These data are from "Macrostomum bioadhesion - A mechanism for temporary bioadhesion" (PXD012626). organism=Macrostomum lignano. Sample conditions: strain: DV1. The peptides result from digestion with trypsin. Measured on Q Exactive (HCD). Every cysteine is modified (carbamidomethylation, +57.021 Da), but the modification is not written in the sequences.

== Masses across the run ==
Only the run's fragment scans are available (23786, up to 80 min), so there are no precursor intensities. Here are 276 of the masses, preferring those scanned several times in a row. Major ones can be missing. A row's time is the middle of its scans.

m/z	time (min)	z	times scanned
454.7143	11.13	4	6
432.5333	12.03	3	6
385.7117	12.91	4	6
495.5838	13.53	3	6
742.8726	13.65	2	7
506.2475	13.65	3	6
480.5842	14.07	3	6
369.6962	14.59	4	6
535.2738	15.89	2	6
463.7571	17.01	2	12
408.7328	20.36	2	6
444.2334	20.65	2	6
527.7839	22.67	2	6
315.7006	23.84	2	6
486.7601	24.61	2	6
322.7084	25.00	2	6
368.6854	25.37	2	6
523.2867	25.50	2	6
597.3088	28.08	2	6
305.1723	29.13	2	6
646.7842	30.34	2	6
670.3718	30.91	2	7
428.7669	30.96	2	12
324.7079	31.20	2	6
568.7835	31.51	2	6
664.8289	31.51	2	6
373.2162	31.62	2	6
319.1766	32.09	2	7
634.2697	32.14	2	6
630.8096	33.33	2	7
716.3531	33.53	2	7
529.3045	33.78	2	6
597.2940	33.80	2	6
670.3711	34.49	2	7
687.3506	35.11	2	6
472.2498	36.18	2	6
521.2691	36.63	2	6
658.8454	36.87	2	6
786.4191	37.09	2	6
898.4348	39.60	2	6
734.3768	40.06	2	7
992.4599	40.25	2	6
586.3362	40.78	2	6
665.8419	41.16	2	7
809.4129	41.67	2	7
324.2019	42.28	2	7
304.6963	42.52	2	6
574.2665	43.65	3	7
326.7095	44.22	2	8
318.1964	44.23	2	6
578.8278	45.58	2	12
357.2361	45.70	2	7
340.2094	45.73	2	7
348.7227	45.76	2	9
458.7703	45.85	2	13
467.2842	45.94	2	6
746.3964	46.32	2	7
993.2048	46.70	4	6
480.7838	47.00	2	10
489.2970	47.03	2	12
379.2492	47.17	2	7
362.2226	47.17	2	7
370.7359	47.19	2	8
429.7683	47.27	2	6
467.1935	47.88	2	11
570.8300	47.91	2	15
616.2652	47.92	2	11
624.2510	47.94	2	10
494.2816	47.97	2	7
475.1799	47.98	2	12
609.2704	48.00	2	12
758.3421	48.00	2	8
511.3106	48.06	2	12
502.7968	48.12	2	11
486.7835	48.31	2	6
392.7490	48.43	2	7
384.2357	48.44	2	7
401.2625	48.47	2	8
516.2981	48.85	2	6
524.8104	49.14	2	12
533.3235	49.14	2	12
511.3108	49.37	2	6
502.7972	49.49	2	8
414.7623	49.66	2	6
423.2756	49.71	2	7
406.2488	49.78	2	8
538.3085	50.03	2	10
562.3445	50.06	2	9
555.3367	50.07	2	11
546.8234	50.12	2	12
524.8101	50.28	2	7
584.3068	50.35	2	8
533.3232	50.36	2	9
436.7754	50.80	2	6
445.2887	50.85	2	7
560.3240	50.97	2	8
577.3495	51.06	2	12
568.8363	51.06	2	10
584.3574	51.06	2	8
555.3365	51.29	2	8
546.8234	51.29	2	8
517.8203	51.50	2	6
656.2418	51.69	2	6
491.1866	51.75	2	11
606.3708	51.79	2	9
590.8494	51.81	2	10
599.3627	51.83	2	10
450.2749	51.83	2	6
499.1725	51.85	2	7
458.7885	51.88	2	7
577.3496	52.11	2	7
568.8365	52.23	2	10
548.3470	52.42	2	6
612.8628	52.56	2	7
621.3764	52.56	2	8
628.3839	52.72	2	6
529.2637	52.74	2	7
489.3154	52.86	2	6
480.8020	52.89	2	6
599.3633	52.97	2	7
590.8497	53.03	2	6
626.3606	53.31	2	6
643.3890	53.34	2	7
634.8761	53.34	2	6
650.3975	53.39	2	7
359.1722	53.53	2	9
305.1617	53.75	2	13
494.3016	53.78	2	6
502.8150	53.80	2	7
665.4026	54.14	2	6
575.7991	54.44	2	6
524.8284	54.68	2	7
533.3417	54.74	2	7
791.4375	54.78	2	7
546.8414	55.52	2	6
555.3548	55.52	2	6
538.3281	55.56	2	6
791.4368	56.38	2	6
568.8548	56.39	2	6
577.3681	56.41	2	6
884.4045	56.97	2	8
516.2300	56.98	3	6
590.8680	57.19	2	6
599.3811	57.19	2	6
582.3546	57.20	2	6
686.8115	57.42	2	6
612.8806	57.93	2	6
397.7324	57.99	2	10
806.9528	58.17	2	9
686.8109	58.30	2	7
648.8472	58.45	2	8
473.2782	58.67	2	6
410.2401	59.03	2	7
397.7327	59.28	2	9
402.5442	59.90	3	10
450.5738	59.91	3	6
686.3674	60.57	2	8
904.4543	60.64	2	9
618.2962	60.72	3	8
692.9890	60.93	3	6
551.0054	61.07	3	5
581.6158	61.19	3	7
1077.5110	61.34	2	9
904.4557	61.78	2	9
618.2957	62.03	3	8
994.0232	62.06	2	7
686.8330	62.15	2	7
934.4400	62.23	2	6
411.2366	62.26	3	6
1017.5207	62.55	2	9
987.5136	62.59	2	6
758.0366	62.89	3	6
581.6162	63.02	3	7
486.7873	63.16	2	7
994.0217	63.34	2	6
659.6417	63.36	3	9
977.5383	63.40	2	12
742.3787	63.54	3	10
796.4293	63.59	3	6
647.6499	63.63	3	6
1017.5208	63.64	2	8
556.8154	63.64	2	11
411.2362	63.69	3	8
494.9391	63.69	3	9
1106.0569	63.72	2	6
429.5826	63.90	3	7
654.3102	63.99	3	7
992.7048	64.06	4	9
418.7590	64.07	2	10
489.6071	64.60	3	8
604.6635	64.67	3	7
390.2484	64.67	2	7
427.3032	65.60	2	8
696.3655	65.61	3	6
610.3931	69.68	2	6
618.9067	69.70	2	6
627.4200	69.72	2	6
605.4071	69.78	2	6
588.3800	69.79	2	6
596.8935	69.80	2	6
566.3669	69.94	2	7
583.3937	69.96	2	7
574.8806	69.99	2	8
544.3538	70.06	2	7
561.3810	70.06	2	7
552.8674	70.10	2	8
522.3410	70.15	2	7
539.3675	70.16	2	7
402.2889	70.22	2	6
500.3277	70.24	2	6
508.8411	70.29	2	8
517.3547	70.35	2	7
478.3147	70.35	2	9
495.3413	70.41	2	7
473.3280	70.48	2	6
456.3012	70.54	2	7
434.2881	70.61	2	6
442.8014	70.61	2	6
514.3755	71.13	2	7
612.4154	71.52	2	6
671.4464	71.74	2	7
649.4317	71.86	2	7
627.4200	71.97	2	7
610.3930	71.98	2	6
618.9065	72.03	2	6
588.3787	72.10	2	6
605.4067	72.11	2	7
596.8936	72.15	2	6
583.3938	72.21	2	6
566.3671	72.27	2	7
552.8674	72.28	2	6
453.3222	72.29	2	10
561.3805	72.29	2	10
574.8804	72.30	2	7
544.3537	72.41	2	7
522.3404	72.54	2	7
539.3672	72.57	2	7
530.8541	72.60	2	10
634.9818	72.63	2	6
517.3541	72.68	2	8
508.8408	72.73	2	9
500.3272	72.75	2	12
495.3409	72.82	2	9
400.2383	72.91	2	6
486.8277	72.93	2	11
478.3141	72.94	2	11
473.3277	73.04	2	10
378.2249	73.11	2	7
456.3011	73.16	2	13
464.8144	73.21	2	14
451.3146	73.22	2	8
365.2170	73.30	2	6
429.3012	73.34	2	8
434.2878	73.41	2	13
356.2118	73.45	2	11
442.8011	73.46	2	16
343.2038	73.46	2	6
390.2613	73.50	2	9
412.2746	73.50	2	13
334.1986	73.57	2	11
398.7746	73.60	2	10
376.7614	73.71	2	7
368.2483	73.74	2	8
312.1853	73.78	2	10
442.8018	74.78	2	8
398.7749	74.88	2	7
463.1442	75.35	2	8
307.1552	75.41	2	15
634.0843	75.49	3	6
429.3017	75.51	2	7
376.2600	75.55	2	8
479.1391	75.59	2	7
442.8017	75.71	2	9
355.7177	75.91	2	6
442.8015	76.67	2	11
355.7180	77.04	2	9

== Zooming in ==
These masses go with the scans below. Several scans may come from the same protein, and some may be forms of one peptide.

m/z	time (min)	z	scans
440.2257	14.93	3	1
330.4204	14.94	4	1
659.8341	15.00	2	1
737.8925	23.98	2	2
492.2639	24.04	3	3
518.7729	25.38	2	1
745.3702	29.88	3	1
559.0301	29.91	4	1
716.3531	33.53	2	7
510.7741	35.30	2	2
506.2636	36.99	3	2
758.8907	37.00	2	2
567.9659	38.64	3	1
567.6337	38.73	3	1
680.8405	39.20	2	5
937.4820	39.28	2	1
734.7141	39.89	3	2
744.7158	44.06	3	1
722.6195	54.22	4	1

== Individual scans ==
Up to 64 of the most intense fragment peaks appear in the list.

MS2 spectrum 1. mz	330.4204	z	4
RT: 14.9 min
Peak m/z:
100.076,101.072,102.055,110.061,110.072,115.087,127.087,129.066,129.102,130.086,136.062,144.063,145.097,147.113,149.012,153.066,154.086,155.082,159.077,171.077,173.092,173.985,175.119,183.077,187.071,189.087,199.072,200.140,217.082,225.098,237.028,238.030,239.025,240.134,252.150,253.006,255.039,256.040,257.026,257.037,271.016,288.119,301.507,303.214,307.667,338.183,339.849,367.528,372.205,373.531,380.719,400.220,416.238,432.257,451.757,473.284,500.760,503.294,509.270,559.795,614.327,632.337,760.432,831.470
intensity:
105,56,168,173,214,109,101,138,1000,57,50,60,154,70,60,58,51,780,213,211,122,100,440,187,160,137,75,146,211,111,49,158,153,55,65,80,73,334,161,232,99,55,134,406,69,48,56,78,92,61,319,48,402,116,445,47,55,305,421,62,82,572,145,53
Fragment matches: 175.119: y1 +R, 303.214: y2 +K, 432.257: y3 +E, 503.294: y4 +A, 252.150: y4^2, 632.337: y5 +E, 760.432: y6 +K, 380.719: y6^2, 831.470: y7 +A, 416.238: y7^2, 451.757: y8^2 +A, 301.507: y8^3, 509.270: y9^2 +D, 339.849: y9^3, 559.795: y10^2 +T, 373.531: y10^3, 614.327: y5-H2O, 307.667: y5-H2O^2, 372.205: y6-NH3^2, 500.760: y9-NH3^2, 183.077: b2-H2O, 102.055: a1, 173.092: a2, 159.077: int(DA-CO), 187.071: int(DA), 189.087: int(TD-CO), 199.072: int(TD-H2O), 200.140: int(AK), 217.082: int(TD), 288.119: int(ATD), 400.220: int(AAKE)
Peptide candidates:
1. EATDAAKEAEKR: 99%
Source protein: Tropomyosin (A0A1I8HY95)

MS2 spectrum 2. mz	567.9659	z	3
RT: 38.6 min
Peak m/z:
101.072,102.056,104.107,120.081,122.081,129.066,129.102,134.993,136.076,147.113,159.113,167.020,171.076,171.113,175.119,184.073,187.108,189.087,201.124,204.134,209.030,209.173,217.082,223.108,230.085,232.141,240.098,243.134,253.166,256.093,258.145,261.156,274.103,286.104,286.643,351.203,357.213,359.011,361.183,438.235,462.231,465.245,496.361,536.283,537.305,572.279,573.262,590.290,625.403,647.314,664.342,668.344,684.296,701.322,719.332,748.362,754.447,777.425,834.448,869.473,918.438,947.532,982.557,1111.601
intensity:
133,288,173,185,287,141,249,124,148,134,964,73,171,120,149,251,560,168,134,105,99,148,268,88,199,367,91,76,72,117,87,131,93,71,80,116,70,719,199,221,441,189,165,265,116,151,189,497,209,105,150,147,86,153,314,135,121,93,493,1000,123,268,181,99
Fragment matches: 175.119: y1 +R, 232.141: y2 +G, 361.183: y3 +E, 462.231: y4 +T, 590.290: y5 +Q, 719.332: y6 +E, 496.361: b4, 625.403: b5 +E, 754.447: b6 +E, 869.473: b7 +D, 982.557: b8 +L, 1111.601: b9 +E, 223.108: y4-NH3^2, 572.279: y5-H2O, 573.262: y5-NH3, 286.643: y5-H2O^2, 701.322: y6-H2O, 253.166: b2-NH3, 101.072: imm. Q, 102.056: imm. E
Peptide candidates:
1. IRLIEEDLEQTEGR with an M+1 precursor: 99%
Source protein: Tropomyosin (A0A1I8HY95)

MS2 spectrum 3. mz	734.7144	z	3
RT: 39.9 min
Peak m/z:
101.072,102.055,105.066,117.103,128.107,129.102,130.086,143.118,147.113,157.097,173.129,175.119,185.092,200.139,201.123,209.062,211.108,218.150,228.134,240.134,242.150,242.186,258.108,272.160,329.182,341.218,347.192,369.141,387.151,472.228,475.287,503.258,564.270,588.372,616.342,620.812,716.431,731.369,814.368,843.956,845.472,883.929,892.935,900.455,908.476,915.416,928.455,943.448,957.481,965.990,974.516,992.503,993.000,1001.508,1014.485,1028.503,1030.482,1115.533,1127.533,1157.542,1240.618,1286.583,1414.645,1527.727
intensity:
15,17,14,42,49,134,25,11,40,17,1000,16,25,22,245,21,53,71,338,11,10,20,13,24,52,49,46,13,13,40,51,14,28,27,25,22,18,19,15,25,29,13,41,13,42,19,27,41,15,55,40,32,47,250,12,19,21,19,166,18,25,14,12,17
Fragment matches: 147.113: y1 +K, 218.150: y2 +A, 347.192: y3 +E, 475.287: y4 +K, 588.372: y5 +L, 716.431: y6 +Q, 845.472: y7 +E, 974.516: y8 +E, 843.956: y14^2, 908.476: y15^2 +E, 965.990: y16^2 +D, 1001.508: y17^2 +A, 201.123: b2 +SI, 272.160: b3 +A, 1014.485: b9, 1115.533: b10 +T, 993.000: b17^2, 129.102: y1-H2O, 130.086: y1-NH3, 200.139: y2-H2O, 329.182: y3-H2O, 957.481: y8-NH3, 992.503: y17-H2O^2, 173.129: a2, 242.150: int(QL), 242.186: int(LK), 258.108: int(EQ), 369.141: int(EEQ-H2O), 387.151: int(EEQ), 101.072: imm. Q, 102.055: imm. E
Peptide candidates:
1. SIADEERVNTLEEQLKEAK: 90%
2. SIADDERINTLEEQLKEAK: 5%
The fragments do not clearly separate these candidates.
Source protein: Tropomyosin (A0A1I8HY95)
Apparently also in the isolation window: VQLPSPDDIAQER, 2+, precursor 734.38. Ions: 175.119: y1, 228.134: b2, 341.218: b3, 503.258: y4, 616.342: y5, 731.369: y6, 943.448: y8, 1030.482: y9, 1127.533: y10, 1240.618: y11

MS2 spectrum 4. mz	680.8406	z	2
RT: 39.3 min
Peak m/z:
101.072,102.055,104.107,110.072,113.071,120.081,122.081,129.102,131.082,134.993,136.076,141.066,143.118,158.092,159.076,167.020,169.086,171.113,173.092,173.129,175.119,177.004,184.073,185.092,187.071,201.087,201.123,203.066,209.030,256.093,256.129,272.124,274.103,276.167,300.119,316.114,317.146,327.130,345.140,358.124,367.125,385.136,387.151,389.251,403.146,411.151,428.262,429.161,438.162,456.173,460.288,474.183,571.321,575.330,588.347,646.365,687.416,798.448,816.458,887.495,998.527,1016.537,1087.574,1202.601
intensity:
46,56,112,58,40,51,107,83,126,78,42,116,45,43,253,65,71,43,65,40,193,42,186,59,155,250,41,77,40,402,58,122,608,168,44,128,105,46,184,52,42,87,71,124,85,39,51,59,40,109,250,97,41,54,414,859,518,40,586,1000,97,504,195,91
Fragment matches: 175.119: y1 +R, 276.167: y2 +T, 389.251: y3 +L, 460.288: y4 +A, 588.347: y5 +Q, 687.416: y6 +V, 816.458: y7 +E, 887.495: y8 +A, 1016.537: y9 +E, 1087.574: y10 +A, 1202.601: y11 +D, 159.076: b2 +AS, 274.103: b3 +D, 345.140: b4 +A, 474.183: b5 +E, 158.092: y1-NH3, 571.321: y5-NH3, 798.448: y7-H2O, 998.527: y9-H2O, 141.066: b2-H2O, 256.093: b3-H2O, 327.130: b4-H2O, 456.173: b5-H2O, 131.082: a2, 317.146: a4, 173.092: int(AE-CO), 187.071: int(DA), 201.087: int(AE), 203.066: int(SD), 272.124: int(AEA), 316.114: int(DAE), 387.151: int(DAEA), 403.146: int(SDAE), 101.072: imm. Q, 102.055: imm. E
Peptide candidates:
1. ASDAEAEVQALTR: 99%
Source protein: Tropomyosin (A0A1I8HY95)

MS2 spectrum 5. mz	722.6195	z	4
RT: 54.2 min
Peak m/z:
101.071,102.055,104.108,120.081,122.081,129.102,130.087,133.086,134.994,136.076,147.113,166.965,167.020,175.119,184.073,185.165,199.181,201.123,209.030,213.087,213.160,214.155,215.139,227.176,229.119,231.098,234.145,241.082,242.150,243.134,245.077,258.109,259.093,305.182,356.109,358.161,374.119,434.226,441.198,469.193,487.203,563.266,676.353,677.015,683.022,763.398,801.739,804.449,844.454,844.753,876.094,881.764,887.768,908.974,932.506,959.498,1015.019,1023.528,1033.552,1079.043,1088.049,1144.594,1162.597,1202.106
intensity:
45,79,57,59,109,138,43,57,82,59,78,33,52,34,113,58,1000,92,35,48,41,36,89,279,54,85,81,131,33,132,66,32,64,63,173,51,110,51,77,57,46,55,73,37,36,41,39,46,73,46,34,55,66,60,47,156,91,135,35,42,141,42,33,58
Fragment matches: 147.113: y1 +K, 234.145: y2 +S, 305.182: y3 +A, 434.226: y4 +E, 563.266: y5 +E, 676.353: y6 +L, 804.449: y7 +K, 932.506: y8 +Q, 1033.552: y9 +T, 844.454: y15^2, 908.974: y16^2 +E, 959.498: y17^2 +T, 1023.528: y18^2 +Q, 1088.049: y19^2 +E, 1144.594: y20^2 +L, 763.398: y20^3, 1202.106: y21^2 +D, 801.739: y21^3, 844.753: y22^3 +E, 887.768: y23^3 +E, 227.176: b2 +LI, 129.102: y1-H2O, 130.087: y1-NH3, 1015.019: y18-NH3^2, 1079.043: y19-H2O^2, 199.181: a2, 201.123: int(DL-CO), 213.087: int(TE-H2O), 214.155: int(LQ-CO), 215.139: int(IE-CO), 229.119: int(DL), 231.098: int(TE), 241.082: int(EE-H2O), 242.150: int(LQ), 243.134: int(IE), 245.077: int(ED), 258.109: int(EQ), 259.093: int(EE), 356.109: int(EED-H2O), 358.161: int(EDL), 374.119: int(EED), 487.203: int(IEED), 101.071: imm. Q, 102.055: imm. E
Peptide candidates:
1. LIEEDLEQTEGRLQEATQKLEEASK: 99%
Source protein: Tropomyosin (A0A1I8HY95)

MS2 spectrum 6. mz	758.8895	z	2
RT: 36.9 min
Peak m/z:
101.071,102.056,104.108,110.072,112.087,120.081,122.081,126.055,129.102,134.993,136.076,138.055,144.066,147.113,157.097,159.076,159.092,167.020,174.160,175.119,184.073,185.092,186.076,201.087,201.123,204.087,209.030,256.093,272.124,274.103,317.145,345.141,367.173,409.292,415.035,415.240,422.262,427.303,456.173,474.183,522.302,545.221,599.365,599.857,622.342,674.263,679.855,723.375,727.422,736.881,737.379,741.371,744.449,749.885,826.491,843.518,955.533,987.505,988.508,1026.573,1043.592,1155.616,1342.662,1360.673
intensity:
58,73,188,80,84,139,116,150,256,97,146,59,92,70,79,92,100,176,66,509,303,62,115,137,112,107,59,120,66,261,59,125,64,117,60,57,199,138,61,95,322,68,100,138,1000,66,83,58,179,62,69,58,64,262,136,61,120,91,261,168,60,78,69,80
Against scan 4, this peptide measures about 156.10 Da heavier. The peaks in common include that scan's b2, b3, b4, b5 and y1. Moved by the same mass: that scan's y5 to 744.449 (y6 here), y6 to 843.518 (y7 here), y8 to 1043.592 (y9 here).
Fragment matches: 175.119: y1 +R, 744.449: y6, 843.518: y7 +V, 422.262: y7^2, 1043.592: y9 +AE, 522.302: y9^2, 622.342: y11^2 +AE, 679.855: y12^2 +D, 723.375: y13^2 +S, 159.076: b2 +AS, 274.103: b3 +D, 345.141: b4 +A, 474.183: b5 +E, 545.221: b6 +A, 674.263: b7 +E, 1342.662: b13, 415.240: y3-NH3, 599.365: y5-NH3, 727.422: y6-NH3, 826.491: y7-NH3, 955.533: y8-NH3, 1026.573: y9-NH3, 1155.616: y10-NH3, 256.093: b3-H2O, 456.173: b5-H2O, 317.145: a4, 749.885: precursor-H2O^2, 201.087: int(AE), 272.124: int(AEA), 101.071: imm. Q, 102.056: imm. E, 112.087: imm. R-NH3
Peptide candidates:
1. ASDAEAEVQALTRR: 99%
Source protein: Tropomyosin (A0A1I8HY95)

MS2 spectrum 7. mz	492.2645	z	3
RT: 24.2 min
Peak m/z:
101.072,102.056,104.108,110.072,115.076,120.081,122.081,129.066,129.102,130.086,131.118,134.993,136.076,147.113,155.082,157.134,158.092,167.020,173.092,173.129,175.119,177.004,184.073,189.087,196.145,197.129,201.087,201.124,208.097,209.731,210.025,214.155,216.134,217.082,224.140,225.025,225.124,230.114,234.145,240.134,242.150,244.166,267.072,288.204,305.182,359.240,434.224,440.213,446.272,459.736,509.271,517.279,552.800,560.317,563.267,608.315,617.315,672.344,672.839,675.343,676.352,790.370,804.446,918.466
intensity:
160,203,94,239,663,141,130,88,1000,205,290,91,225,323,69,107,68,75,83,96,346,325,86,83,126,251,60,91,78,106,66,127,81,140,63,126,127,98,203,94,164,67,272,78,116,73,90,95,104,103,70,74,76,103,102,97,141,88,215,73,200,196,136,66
Against scan 5, the neutral mass is about 1412.68 Da lighter. Shared peaks include scan 5's y1, y2, y3, y4, y5, y6 and y7.
Fragment matches: 147.113: y1 +K, 234.145: y2 +S, 305.182: y3 +A, 434.224: y4 +E, 563.267: y5 +E, 676.352: y6 +L, 804.446: y7 +K, 517.279: y9^2 +TQ, 552.800: y10^2 +A, 617.315: y11^2 +E, 242.150: b2 +LQ, 129.102: y1-H2O, 130.086: y1-NH3, 216.134: y2-H2O, 608.315: y11-H2O^2, 672.344: y12-H2O^2, 672.839: y12-NH3^2, 224.140: b2-H2O, 225.124: b2-NH3, 214.155: a2, 101.072: imm. Q, 102.056: imm. E
Peptide candidates:
1. LQEATQKLEEASK: 99%
Source protein: Tropomyosin (A0A1I8HY95)

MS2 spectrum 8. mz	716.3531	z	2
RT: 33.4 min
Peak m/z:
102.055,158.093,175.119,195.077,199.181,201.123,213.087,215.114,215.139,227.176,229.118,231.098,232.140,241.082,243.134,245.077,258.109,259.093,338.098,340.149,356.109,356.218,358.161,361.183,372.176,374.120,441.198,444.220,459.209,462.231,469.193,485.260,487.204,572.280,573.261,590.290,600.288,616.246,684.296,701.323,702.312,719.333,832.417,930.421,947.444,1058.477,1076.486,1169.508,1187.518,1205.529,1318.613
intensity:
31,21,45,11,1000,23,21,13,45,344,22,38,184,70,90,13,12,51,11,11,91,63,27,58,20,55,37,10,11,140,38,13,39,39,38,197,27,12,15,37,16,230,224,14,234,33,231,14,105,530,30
Fragment matches: 175.119: y1 +R, 232.140: y2 +G, 361.183: y3 +E, 462.231: y4 +T, 590.290: y5 +Q, 719.333: y6 +E, 832.417: y7 +L, 947.444: y8 +D, 1076.486: y9 +E, 1205.529: y10 +E, 1318.613: y11 +I, 227.176: b2 +LI, 356.218: b3 +E, 485.260: b4 +E, 600.288: b5 +D, 158.093: y1-NH3, 215.114: y2-NH3, 444.220: y4-H2O, 572.280: y5-H2O, 573.261: y5-NH3, 701.323: y6-H2O, 702.312: y6-NH3, 930.421: y8-NH3, 1058.477: y9-H2O, 1187.518: y10-H2O, 199.181: a2, 201.123: int(DL-CO), 213.087: int(TE-H2O), 215.139: int(IE-CO), 229.118: int(DL), 231.098: int(TE), 241.082: int(EE-H2O), 243.134: int(IE), 245.077: int(ED), 258.109: int(EQ), 259.093: int(EE), 340.149: int(EDL-H2O), 356.109: int(EED-H2O), 358.161: int(EDL), 372.176: int(IEE), 374.120: int(EED), 487.204: int(IEED), 102.055: imm. E
Peptide candidates:
1. LIEEDLEQTEGR: 99%
Source protein: Tropomyosin (A0A1I8HY95)

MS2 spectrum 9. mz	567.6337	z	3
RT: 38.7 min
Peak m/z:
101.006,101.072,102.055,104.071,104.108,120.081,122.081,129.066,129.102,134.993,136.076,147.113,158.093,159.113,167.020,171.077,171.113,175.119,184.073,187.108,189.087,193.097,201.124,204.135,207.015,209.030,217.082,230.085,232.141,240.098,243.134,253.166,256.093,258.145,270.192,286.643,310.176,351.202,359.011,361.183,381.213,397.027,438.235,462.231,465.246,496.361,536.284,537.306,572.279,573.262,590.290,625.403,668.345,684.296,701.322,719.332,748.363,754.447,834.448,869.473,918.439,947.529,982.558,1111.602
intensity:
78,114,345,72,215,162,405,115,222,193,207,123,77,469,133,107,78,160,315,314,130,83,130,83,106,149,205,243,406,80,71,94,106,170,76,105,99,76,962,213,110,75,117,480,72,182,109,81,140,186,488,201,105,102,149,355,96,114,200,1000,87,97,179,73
Against scan 8, this peptide measures about 269.19 Da heavier. Shared peaks include scan 8's y1, y2, y3, y4, y5 and y6. Shifted by that mass: that scan's b2 to 496.361 (b4 here), b3 to 625.403 (b5 here), b4 to 754.447 (b6 here), b5 to 869.473 (b7 here).
Fragment matches: 175.119: y1 +R, 232.141: y2 +G, 361.183: y3 +E, 462.231: y4 +T, 590.290: y5 +Q, 719.332: y6 +E, 270.192: b2 +IR, 496.361: b4 +LI, 625.403: b5 +E, 754.447: b6 +E, 869.473: b7 +D, 982.558: b8 +L, 1111.602: b9 +E, 158.093: y1-NH3, 572.279: y5-H2O, 573.262: y5-NH3, 286.643: y5-H2O^2, 701.322: y6-H2O, 253.166: b2-NH3, 101.072: imm. Q, 102.055: imm. E
Peptide candidates:
1. IRLIEEDLEQTEGR: 99%
Source protein: Tropomyosin (A0A1I8HY95)
Apparently also in the isolation window: SVIGLQAGFNK, 2+, precursor 567.32. Ions: 147.113: y1, 187.108: b2, 465.246: y4, 536.284: y5, 834.448: y8, 947.529: y9

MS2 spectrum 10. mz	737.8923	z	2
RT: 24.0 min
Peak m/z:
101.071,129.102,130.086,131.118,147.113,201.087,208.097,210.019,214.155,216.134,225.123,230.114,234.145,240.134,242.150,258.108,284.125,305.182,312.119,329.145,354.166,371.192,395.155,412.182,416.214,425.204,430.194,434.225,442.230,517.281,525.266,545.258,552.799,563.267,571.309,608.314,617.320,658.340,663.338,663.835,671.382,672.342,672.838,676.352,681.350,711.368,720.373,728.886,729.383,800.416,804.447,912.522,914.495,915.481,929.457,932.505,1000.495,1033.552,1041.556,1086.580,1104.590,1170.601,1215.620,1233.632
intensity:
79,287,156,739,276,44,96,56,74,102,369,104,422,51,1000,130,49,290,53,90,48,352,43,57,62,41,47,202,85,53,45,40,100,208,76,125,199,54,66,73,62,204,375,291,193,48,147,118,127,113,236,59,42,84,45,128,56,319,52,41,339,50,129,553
Same neutral mass as scan 7, in a different charge state and at about the same time. Shared peaks include scan 7's y3, y4, y5, y6, y7, y9^2, y10^2 and y11^2.
Fragment matches: 147.113: y1 +K, 234.145: y2 +S, 305.182: y3 +A, 434.225: y4 +E, 563.267: y5 +E, 676.352: y6 +L, 804.447: y7 +K, 932.505: y8 +Q, 1033.552: y9 +T, 517.281: y9^2, 1104.590: y10 +A, 552.799: y10^2, 1233.632: y11 +E, 617.320: y11^2, 681.350: y12^2 +Q, 242.150: b2 +LQ, 371.192: b3 +E, 442.230: b4 +A, 912.522: b8, 1041.556: b9 +E, 1170.601: b10 +E, 129.102: y1-H2O, 130.086: y1-NH3, 216.134: y2-H2O, 416.214: y4-H2O, 545.258: y5-H2O, 658.340: y6-H2O, 914.495: y8-H2O, 915.481: y8-NH3, 1086.580: y10-H2O, 1215.620: y11-H2O, 608.314: y11-H2O^2, 672.342: y12-H2O^2, 672.838: y12-NH3^2, 225.123: b2-NH3, 354.166: b3-NH3, 425.204: b4-NH3, 525.266: b5-H2O, 214.155: a2, 728.886: precursor-H2O^2, 729.383: precursor-NH3^2, 201.087: int(EA), 230.114: int(TQ), 258.108: int(QE), 329.145: int(QEA), 430.194: int(QEAT), 101.071: imm. Q
Peptide candidates:
1. LQEATQKLEEASK: 99%
Source protein: Tropomyosin (A0A1I8HY95)

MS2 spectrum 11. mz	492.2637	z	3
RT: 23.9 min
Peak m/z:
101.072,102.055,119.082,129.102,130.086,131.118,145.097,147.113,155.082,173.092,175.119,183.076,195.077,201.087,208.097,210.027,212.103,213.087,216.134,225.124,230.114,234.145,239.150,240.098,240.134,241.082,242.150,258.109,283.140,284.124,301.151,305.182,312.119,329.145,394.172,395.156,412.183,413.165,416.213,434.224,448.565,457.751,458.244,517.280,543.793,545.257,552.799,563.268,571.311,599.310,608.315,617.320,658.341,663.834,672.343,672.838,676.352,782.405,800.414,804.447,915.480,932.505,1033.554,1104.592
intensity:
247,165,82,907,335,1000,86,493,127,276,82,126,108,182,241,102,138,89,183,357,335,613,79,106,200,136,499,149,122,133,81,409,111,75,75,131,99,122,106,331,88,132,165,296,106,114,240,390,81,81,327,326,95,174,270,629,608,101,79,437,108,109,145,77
Same neutral mass as scan 10, at another charge and at about the same time. Shared peaks include scan 10's y6, y7, y8, y9, y9^2, y10, y10^2 and y11^2.
Fragment matches: 147.113: y1 +K, 234.145: y2 +S, 305.182: y3 +A, 434.224: y4 +E, 563.268: y5 +E, 676.352: y6 +L, 804.447: y7 +K, 932.505: y8 +Q, 1033.554: y9 +T, 517.280: y9^2, 1104.592: y10 +A, 552.799: y10^2, 617.320: y11^2 +E, 242.150: b2 +LQ, 129.102: y1-H2O, 130.086: y1-NH3, 216.134: y2-H2O, 416.213: y4-H2O, 545.257: y5-H2O, 658.341: y6-H2O, 915.480: y8-NH3, 457.751: y8-H2O^2, 458.244: y8-NH3^2, 543.793: y10-H2O^2, 608.315: y11-H2O^2, 672.343: y12-H2O^2, 672.838: y12-NH3^2, 225.124: b2-NH3, 782.405: b7-NH3, 145.097: int(AT-CO), 155.082: int(AT-H2O), 173.092: int(AT), 183.076: int(EA-H2O), 201.087: int(EA), 212.103: int(TQ-H2O), 230.114: int(TQ), 240.098: int(QE-H2O), 258.109: int(QE), 283.140: int(ATQ-H2O), 301.151: int(ATQ), 329.145: int(QEA), 101.072: imm. Q, 102.055: imm. E
Peptide candidates:
1. LQEATQKLEEASK: 99%
Source protein: Tropomyosin (A0A1I8HY95)

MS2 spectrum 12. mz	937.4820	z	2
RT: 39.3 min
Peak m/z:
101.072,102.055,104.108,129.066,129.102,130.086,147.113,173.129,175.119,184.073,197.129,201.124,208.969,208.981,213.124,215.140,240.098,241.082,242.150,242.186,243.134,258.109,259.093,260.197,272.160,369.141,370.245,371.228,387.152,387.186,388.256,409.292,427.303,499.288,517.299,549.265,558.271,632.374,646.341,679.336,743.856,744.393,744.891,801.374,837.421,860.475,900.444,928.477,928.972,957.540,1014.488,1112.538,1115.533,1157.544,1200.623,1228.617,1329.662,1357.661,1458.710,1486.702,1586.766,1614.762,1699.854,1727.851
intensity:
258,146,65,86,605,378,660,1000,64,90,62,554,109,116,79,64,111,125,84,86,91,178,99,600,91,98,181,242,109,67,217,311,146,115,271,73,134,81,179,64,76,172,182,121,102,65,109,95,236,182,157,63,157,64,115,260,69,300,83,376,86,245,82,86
Against scan 3, this peptide measures about 328.17 Da lighter. Recurring here: scan 3's b2, b3, b9, b10 and y1. Moved by the same mass, divided by the ion's charge: scan 3's y5 to 260.197 (y2 here), y6 to 388.256 (y3 here), y7 to 517.299 (y4 here), y8 to 646.341 (y5 here), y15^2 to 744.393 (y12^2 here).
Fragment matches: 147.113: y1 +K, 260.197: y2 +L, 388.256: y3 +Q, 517.299: y4 +E, 646.341: y5 +E, 860.475: y7 +TL, 744.393: y12^2, 837.421: y14^2 +AD, 201.124: b2 +SI, 272.160: b3 +A, 387.186: b4 +D, 801.374: b7 +EER, 900.444: b8 +V, 1014.488: b9 +N, 1115.533: b10 +T, 558.271: b10^2, 1228.617: b11 +L, 1357.661: b12 +E, 679.336: b12^2, 1486.702: b13 +E, 743.856: b13^2, 1614.762: b14 +Q, 1727.851: b15 +L, 129.102: y1-H2O, 130.086: y1-NH3, 242.186: y2-H2O, 370.245: y3-H2O, 371.228: y3-NH3, 499.288: y4-H2O, 549.265: b10-H2O^2, 173.129: a2, 1200.623: a11, 1329.662: a12, 1458.710: a13, 1586.766: a14, 1699.854: a15, 928.477: precursor-H2O^2, 928.972: precursor-NH3^2, 197.129: int(TL-H2O), 215.140: int(TL), 240.098: int(EQ-H2O), 241.082: int(EE-H2O), 242.150: int(QL), 243.134: int(LE), 258.109: int(EQ), 259.093: int(EE), 369.141: int(EEQ-H2O), 387.152: int(EEQ), 101.072: imm. Q, 102.055: imm. E, 744.891: y12^2 isotope
Peptide candidates:
1. SIADEERVNTLEEQLK: 95%
Source protein: Tropomyosin (A0A1I8HY95)

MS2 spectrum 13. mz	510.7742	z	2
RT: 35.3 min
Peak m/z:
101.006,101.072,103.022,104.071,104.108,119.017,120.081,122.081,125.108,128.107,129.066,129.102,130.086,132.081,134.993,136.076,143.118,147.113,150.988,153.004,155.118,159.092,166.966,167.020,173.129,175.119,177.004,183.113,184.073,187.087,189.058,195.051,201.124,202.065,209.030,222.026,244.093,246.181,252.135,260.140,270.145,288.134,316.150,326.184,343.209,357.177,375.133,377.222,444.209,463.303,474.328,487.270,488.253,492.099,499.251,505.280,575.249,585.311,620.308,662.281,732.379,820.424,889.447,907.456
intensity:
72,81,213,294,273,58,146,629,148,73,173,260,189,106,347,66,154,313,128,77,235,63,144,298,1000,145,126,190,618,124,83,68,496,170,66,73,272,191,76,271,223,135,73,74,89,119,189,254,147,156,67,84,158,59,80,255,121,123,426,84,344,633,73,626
Fragment matches: 147.113: y1 +K, 246.181: y2 +V, 377.222: y3 +M, 505.280: y4 +Q, 620.308: y5 +D, 820.424: y7 +SL, 907.456: y8 +S, 201.124: b2 +LS, 129.102: y1-H2O, 130.086: y1-NH3, 487.270: y4-H2O, 488.253: y4-NH3, 889.447: y8-H2O, 183.113: b2-H2O, 270.145: b3-H2O, 173.129: a2, 316.150: int(SLD), 357.177: int(LDQ), 375.133: int(DQM), 444.209: int(SLDQ), 101.072: imm. Q
Peptide candidates:
1. LSSLDQMVK: 99%
Source protein: Tropomyosin (A0A1I8HY95)

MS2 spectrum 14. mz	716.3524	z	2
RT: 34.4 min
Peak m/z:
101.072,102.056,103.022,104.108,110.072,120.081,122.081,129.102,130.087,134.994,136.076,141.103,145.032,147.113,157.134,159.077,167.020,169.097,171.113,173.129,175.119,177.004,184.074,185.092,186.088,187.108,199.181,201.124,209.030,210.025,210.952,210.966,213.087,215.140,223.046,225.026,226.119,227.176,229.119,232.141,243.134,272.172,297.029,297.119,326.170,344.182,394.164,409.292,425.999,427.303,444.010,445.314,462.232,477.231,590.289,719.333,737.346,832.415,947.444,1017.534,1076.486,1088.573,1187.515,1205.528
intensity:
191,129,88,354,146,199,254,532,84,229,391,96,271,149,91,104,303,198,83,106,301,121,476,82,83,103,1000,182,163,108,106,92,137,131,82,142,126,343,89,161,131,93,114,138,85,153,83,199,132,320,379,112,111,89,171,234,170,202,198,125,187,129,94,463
The same precursor as scan 8. The peaks in common include scan 8's y2, y4, y5, y6, y7, y8, y9 and y10.
Fragment matches: 175.119: y1 +R, 232.141: y2 +G, 462.232: y4 +TE, 590.289: y5 +Q, 719.333: y6 +E, 832.415: y7 +L, 947.444: y8 +D, 1076.486: y9 +E, 1205.528: y10 +E, 227.176: b2 +LI, 1187.515: y10-H2O, 199.181: a2, 101.072: imm. Q, 102.056: imm. E
Peptide candidates:
1. LIEEDLEQTEGR: 99%
Source protein: Tropomyosin (A0A1I8HY95)

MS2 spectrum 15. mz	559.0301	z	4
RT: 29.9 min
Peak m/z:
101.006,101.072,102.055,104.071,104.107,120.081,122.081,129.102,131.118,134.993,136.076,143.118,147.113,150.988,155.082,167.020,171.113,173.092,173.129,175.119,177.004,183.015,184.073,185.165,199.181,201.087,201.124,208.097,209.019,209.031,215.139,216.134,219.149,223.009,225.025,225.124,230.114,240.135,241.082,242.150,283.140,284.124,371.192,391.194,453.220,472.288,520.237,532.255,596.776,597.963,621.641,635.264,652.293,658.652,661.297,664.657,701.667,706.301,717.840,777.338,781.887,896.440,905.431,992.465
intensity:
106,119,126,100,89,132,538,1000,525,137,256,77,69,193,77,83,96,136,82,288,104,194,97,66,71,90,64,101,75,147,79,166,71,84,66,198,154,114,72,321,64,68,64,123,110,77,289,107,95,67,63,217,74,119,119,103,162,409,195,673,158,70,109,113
Relative to scan 7, the neutral mass is about 758.32 Da heavier. Shared peaks include that scan's b2. Shifted by that mass, divided by the ion's charge: that scan's y1 to 905.431 (y8 here), y2 to 992.465 (y9 here), y9^2 to 896.440 (y16^2 here).
Fragment matches: 175.119: y1 +R, 391.194: y3 +SE, 520.237: y4 +E, 635.264: y5 +D, 706.301: y6 +A, 777.338: y7 +A, 905.431: y8 +K, 453.220: y8^2, 992.465: y9 +S, 532.255: y10^2 +A, 596.776: y11^2 +E, 661.297: y12^2 +E, 717.840: y13^2 +L, 781.887: y14^2 +K, 896.440: y16^2 +TQ, 597.963: y16^3, 621.641: y17^3 +A, 664.657: y18^3 +E, 242.150: b2 +LQ, 371.192: b3 +E, 652.293: y12-H2O^2, 225.124: b2-NH3, 101.072: imm. Q, 102.055: imm. E
Peptide candidates:
1. LQEATQKLEEASKAADESER: 99%
Source protein: Tropomyosin (A0A1I8HY95)

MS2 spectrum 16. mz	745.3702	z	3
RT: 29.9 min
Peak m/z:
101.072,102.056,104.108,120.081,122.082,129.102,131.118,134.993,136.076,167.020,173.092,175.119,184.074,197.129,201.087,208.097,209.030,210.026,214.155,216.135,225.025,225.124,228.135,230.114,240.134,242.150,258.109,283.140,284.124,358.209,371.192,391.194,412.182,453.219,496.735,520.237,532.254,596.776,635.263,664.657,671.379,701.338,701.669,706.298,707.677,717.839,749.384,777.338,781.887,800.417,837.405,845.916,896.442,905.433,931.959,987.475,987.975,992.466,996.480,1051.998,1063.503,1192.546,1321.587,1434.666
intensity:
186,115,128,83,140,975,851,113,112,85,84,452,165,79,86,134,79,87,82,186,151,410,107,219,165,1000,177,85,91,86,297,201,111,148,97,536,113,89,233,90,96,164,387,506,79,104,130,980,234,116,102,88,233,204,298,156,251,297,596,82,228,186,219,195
Fragment matches: 175.119: y1 +R, 391.194: y3 +SE, 520.237: y4 +E, 635.263: y5 +D, 706.298: y6 +A, 777.338: y7 +A, 905.433: y8 +K, 453.219: y8^2, 992.466: y9 +S, 496.735: y9^2, 1063.503: y10 +A, 532.254: y10^2, 1192.546: y11 +E, 596.776: y11^2, 1321.587: y12 +E, 1434.666: y13 +L, 717.839: y13^2, 781.887: y14^2 +K, 845.916: y15^2 +Q, 896.442: y16^2 +T, 931.959: y17^2 +A, 996.480: y18^2 +E, 664.657: y18^3, 242.150: b2 +LQ, 371.192: b3 +E, 837.405: y15-NH3^2, 987.475: y18-H2O^2, 987.975: y18-NH3^2, 1051.998: y19-NH3^2, 225.124: b2-NH3, 214.155: a2, 173.092: int(AT), 201.087: int(EA), 216.135: int(SK), 230.114: int(TQ), 258.109: int(QE), 358.209: int(TQK), 101.072: imm. Q, 102.056: imm. E
Peptide candidates:
1. LQEATQKLEEASKAADESER with an M+1 precursor: 99%
Source protein: Tropomyosin (A0A1I8HY95)

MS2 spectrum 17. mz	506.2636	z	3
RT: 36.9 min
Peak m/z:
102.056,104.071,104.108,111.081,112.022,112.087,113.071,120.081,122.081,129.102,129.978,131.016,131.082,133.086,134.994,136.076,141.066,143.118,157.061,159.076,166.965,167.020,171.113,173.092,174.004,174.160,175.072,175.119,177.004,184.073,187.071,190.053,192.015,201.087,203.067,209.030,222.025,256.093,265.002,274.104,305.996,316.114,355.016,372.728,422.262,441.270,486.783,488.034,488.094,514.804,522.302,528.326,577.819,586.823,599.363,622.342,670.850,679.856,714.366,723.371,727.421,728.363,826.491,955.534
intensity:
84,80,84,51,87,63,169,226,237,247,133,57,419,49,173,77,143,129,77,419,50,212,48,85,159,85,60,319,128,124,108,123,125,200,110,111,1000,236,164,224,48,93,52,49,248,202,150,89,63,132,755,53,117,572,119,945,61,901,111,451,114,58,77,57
The same neutral mass as scan 6, in a different charge state and at about the same time. The peaks in common include that scan's b2, b3, y1, y7^2, y9^2, y11^2, y12^2 and y13^2.
Fragment matches: 175.119: y1 +R, 372.728: y6^2, 422.262: y7^2 +V, 486.783: y8^2 +E, 522.302: y9^2 +A, 586.823: y10^2 +E, 622.342: y11^2 +A, 679.856: y12^2 +D, 723.371: y13^2 +S, 159.076: b2 +AS, 274.104: b3 +D, 528.326: y4-NH3, 599.363: y5-NH3, 727.421: y6-NH3, 826.491: y7-NH3, 955.534: y8-NH3, 577.819: y10-H2O^2, 670.850: y12-H2O^2, 714.366: y13-H2O^2, 141.066: b2-H2O, 256.093: b3-H2O, 131.082: a2, 173.092: int(AE-CO), 175.072: int(SD-CO), 187.071: int(DA), 201.087: int(AE), 203.067: int(SD), 316.114: int(DAE), 102.056: imm. E, 112.087: imm. R-NH3
Peptide candidates:
1. ASDAEAEVQALTRR: 99%
Source protein: Tropomyosin (A0A1I8HY95)

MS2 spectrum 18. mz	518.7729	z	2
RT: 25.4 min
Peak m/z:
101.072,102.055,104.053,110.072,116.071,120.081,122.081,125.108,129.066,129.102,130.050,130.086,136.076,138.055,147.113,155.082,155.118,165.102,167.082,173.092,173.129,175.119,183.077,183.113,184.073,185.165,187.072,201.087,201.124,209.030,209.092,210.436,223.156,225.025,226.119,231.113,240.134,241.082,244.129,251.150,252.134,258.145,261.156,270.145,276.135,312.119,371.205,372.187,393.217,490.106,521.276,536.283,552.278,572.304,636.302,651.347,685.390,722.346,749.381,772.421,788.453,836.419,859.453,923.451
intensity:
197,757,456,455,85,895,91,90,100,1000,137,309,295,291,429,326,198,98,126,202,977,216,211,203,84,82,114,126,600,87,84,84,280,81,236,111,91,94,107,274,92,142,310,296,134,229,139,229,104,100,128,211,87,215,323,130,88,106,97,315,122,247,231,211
Against scan 13, this peptide measures about 16.00 Da heavier. Recurring here: scan 13's b2 and y1. Shifted by that mass: scan 13's y3 to 393.217, y4 to 521.276, y5 to 636.302, y7 to 836.419, y8 to 923.451.
Fragment matches: 147.113: y1 +K, 393.217: y3 +M[Oxidation]V, 521.276: y4 +Q, 636.302: y5 +D, 749.381: y6 +L, 836.419: y7 +S, 923.451: y8 +S, 201.124: b2 +LS, 129.102: y1-H2O, 130.086: y1-NH3, 572.304: y5-CH4SO, 685.390: y6-CH4SO, 772.421: y7-CH4SO, 859.453: y8-CH4SO, 183.113: b2-H2O, 270.145: b3-H2O, 173.129: a2, 101.072: imm. Q, 104.053: imm. M
Peptide candidates:
1. LSSLDQM[Oxidation]VK: 99%
Source protein: Tropomyosin (A0A1I8HY95)

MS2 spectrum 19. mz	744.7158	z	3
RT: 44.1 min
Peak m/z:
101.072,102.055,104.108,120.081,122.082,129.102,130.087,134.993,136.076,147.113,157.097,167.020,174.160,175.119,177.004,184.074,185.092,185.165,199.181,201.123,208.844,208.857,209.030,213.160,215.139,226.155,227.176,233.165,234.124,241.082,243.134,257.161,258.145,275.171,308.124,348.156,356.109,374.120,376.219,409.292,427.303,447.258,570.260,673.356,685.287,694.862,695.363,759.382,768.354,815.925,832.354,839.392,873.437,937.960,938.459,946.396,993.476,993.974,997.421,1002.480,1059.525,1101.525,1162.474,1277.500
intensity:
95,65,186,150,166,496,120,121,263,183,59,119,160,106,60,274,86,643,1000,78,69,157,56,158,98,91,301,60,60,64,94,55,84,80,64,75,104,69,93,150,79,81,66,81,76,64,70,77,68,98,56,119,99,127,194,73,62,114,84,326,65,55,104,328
Fragment matches: 147.113: y1 +K, 275.171: y2 +Q, 376.219: y3 +T, 447.258: y4 +A, 694.862: y12^2, 759.382: y13^2 +E, 815.925: y14^2 +L, 873.437: y15^2 +D, 937.960: y16^2 +E, 1002.480: y17^2 +E, 227.176: b2 +LI, 129.102: y1-H2O, 130.087: y1-NH3, 257.161: y2-H2O, 258.145: y2-NH3, 993.476: y17-H2O^2, 993.974: y17-NH3^2, 695.363: b6-H2O, 199.181: a2, 356.109: int(EED-H2O), 374.120: int(EED), 101.072: imm. Q, 102.055: imm. E, 938.459: y16^2 isotope
Peptide candidates:
1. LIEEDLEQTEGRLQEATQK with an M+2 precursor: 99%
Source protein: Tropomyosin (A0A1I8HY95)

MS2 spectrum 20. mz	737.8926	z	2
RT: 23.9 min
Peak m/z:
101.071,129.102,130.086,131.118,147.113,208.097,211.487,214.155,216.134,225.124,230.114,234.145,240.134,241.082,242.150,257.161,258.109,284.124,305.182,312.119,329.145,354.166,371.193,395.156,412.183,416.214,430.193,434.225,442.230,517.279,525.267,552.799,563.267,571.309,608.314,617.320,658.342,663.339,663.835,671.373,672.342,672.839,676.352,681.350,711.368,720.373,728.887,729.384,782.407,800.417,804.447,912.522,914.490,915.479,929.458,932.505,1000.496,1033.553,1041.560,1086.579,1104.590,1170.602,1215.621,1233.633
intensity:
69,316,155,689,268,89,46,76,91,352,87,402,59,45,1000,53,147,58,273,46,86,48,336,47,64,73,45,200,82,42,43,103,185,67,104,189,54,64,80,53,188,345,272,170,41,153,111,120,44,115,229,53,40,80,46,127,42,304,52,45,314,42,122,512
Same precursor as scan 10 and at about the same time. Recurring here: that scan's y8, y9, y9^2, y10, y10^2, y11, y11^2 and y12^2.
Fragment matches: 147.113: y1 +K, 234.145: y2 +S, 305.182: y3 +A, 434.225: y4 +E, 563.267: y5 +E, 676.352: y6 +L, 804.447: y7 +K, 932.505: y8 +Q, 1033.553: y9 +T, 517.279: y9^2, 1104.590: y10 +A, 552.799: y10^2, 1233.633: y11 +E, 617.320: y11^2, 681.350: y12^2 +Q, 242.150: b2 +LQ, 371.193: b3 +E, 442.230: b4 +A, 912.522: b8, 1041.560: b9 +E, 1170.602: b10 +E, 129.102: y1-H2O, 130.086: y1-NH3, 216.134: y2-H2O, 416.214: y4-H2O, 658.342: y6-H2O, 914.490: y8-H2O, 915.479: y8-NH3, 1086.579: y10-H2O, 1215.621: y11-H2O, 608.314: y11-H2O^2, 672.342: y12-H2O^2, 672.839: y12-NH3^2, 225.124: b2-NH3, 354.166: b3-NH3, 525.267: b5-H2O, 782.407: b7-NH3, 214.155: a2, 728.887: precursor-H2O^2, 729.384: precursor-NH3^2, 230.114: int(TQ), 257.161: int(QK), 258.109: int(QE), 329.145: int(QEA), 430.193: int(QEAT), 101.071: imm. Q
Peptide candidates:
1. LQEATQKLEEASK: 99%
Source protein: Tropomyosin (A0A1I8HY95)

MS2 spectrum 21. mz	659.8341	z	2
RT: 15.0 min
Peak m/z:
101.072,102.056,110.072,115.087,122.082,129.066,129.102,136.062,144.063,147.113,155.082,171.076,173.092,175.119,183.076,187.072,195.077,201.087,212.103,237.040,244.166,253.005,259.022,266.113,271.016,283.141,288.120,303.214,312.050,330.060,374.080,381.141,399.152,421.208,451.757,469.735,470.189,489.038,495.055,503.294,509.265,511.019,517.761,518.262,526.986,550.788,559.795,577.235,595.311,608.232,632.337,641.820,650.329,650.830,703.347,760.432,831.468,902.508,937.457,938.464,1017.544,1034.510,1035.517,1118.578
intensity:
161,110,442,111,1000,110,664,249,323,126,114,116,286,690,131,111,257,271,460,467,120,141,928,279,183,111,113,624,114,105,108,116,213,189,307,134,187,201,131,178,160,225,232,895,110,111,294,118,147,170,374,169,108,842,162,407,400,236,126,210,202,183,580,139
The same neutral mass as scan 1, in a different charge state and at about the same time. Recurring here: that scan's y2, y4, y5, y6, y7, y8^2, y9^2 and y10^2.
Fragment matches: 175.119: y1 +R, 303.214: y2 +K, 503.294: y4 +AE, 632.337: y5 +E, 760.432: y6 +K, 831.468: y7 +A, 902.508: y8 +A, 451.757: y8^2, 509.265: y9^2 +D, 1118.578: y10 +T, 559.795: y10^2, 595.311: y11^2 +A, 201.087: b2 +EA, 550.788: y10-H2O^2, 183.076: b2-H2O, 399.152: b4-H2O, 470.189: b5-H2O, 102.056: a1, 173.092: a2, 650.830: precursor-H2O^2, 288.120: int(ATD)
Peptide candidates:
1. EATDAAKEAEKR: 99%
Source protein: Tropomyosin (A0A1I8HY95)

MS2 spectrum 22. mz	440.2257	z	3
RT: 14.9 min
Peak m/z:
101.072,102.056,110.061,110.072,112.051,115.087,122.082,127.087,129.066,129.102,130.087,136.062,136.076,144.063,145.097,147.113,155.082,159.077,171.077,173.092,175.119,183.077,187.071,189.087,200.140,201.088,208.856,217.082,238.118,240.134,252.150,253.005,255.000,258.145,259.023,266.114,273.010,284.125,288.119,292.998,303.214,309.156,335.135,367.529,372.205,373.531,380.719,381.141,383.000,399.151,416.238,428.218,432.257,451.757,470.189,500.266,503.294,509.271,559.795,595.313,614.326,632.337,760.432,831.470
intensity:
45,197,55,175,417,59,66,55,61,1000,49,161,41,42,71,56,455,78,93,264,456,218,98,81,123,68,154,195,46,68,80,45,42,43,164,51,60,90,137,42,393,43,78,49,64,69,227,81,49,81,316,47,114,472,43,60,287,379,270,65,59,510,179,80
Same neutral mass as scan 21, at another charge and at about the same time. Shared peaks include that scan's y4, y5, y6, y7, y8^2, y9^2, y10^2 and y11^2.
Fragment matches: 175.119: y1 +R, 303.214: y2 +K, 432.257: y3 +E, 503.294: y4 +A, 252.150: y4^2, 632.337: y5 +E, 760.432: y6 +K, 380.719: y6^2, 831.470: y7 +A, 416.238: y7^2, 451.757: y8^2 +A, 509.271: y9^2 +D, 559.795: y10^2 +T, 373.531: y10^3, 595.313: y11^2 +A, 201.088: b2 +EA, 614.326: y5-H2O, 372.205: y6-NH3^2, 500.266: y9-H2O^2, 183.077: b2-H2O, 284.125: b3-H2O, 399.151: b4-H2O, 470.189: b5-H2O, 102.056: a1, 173.092: a2, 159.077: int(DA-CO), 187.071: int(DA), 189.087: int(TD-CO), 200.140: int(AK), 217.082: int(TD), 240.134: int(KE-H2O), 258.145: int(KE), 288.119: int(ATD)
Peptide candidates:
1. EATDAAKEAEKR: 99%
Source protein: Tropomyosin (A0A1I8HY95)

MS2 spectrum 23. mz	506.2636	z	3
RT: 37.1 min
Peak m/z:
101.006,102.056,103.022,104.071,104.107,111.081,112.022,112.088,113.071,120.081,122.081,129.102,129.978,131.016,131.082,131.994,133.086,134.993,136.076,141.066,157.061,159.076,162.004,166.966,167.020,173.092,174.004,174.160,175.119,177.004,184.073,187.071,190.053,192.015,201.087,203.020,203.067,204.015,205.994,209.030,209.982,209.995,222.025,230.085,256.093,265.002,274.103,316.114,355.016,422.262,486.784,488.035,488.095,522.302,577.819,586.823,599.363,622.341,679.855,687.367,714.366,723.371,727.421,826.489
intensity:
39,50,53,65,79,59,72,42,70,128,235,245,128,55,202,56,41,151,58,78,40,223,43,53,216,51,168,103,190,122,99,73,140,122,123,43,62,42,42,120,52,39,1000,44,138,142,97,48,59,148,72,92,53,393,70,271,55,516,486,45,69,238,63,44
The same precursor as scan 17 and at about the same time. The peaks in common include scan 17's y1, y7^2, y8^2, y9^2, y10^2, y11^2, y12^2 and y13^2.
Fragment matches: 175.119: y1 +R, 422.262: y7^2, 486.784: y8^2 +E, 522.302: y9^2 +A, 586.823: y10^2 +E, 622.341: y11^2 +A, 679.855: y12^2 +D, 723.371: y13^2 +S, 159.076: b2 +AS, 274.103: b3 +D, 599.363: y5-NH3, 727.421: y6-NH3, 826.489: y7-NH3, 577.819: y10-H2O^2, 714.366: y13-H2O^2, 141.066: b2-H2O, 256.093: b3-H2O, 131.082: a2, 173.092: int(AE-CO), 187.071: int(DA), 201.087: int(AE), 203.067: int(SD), 316.114: int(DAE), 102.056: imm. E, 112.088: imm. R-NH3
Peptide candidates:
1. ASDAEAEVQALTRR: 99%
Source protein: Tropomyosin (A0A1I8HY95)

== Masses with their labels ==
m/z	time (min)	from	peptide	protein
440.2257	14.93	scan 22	EATDAAKEAEKR	Tropomyosin (A0A1I8HY95)
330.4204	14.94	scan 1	EATDAAKEAEKR	Tropomyosin (A0A1I8HY95)
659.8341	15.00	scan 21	EATDAAKEAEKR	Tropomyosin (A0A1I8HY95)
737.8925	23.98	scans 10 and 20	LQEATQKLEEASK	Tropomyosin (A0A1I8HY95)
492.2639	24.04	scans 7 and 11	LQEATQKLEEASK	Tropomyosin (A0A1I8HY95)
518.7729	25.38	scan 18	LSSLDQM[Oxidation]VK	Tropomyosin (A0A1I8HY95)
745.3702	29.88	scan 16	LQEATQKLEEASKAADESER with an M+1 precursor	Tropomyosin (A0A1I8HY95)
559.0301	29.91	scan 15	LQEATQKLEEASKAADESER	Tropomyosin (A0A1I8HY95)
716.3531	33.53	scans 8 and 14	LIEEDLEQTEGR	Tropomyosin (A0A1I8HY95)
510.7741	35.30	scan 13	LSSLDQMVK	Tropomyosin (A0A1I8HY95)
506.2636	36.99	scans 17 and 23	ASDAEAEVQALTRR	Tropomyosin (A0A1I8HY95)
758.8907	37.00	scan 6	ASDAEAEVQALTRR	Tropomyosin (A0A1I8HY95)
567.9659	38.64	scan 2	IRLIEEDLEQTEGR with an M+1 precursor	Tropomyosin (A0A1I8HY95)
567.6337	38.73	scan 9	IRLIEEDLEQTEGR	Tropomyosin (A0A1I8HY95)
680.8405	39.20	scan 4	ASDAEAEVQALTR	Tropomyosin (A0A1I8HY95)
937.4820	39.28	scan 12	SIADEERVNTLEEQLK	Tropomyosin (A0A1I8HY95)
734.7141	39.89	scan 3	SIADEERVNTLEEQLKEAK	Tropomyosin (A0A1I8HY95)
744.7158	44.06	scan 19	LIEEDLEQTEGRLQEATQK with an M+2 precursor	Tropomyosin (A0A1I8HY95)
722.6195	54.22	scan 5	LIEEDLEQTEGRLQEATQKLEEASK	Tropomyosin (A0A1I8HY95)

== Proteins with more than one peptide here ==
- Scans 1, 2, 3, 4, 5, 6, 7, 8, 9, 10, 11, 12, 13, 14, 15, 16, 17, 18, 19, 20, 21, 22 and 23: 12 peptides of Tropomyosin (A0A1I8HY95). These scans cover residues 78-125, 141-161 and 170-188 of its 394 residues.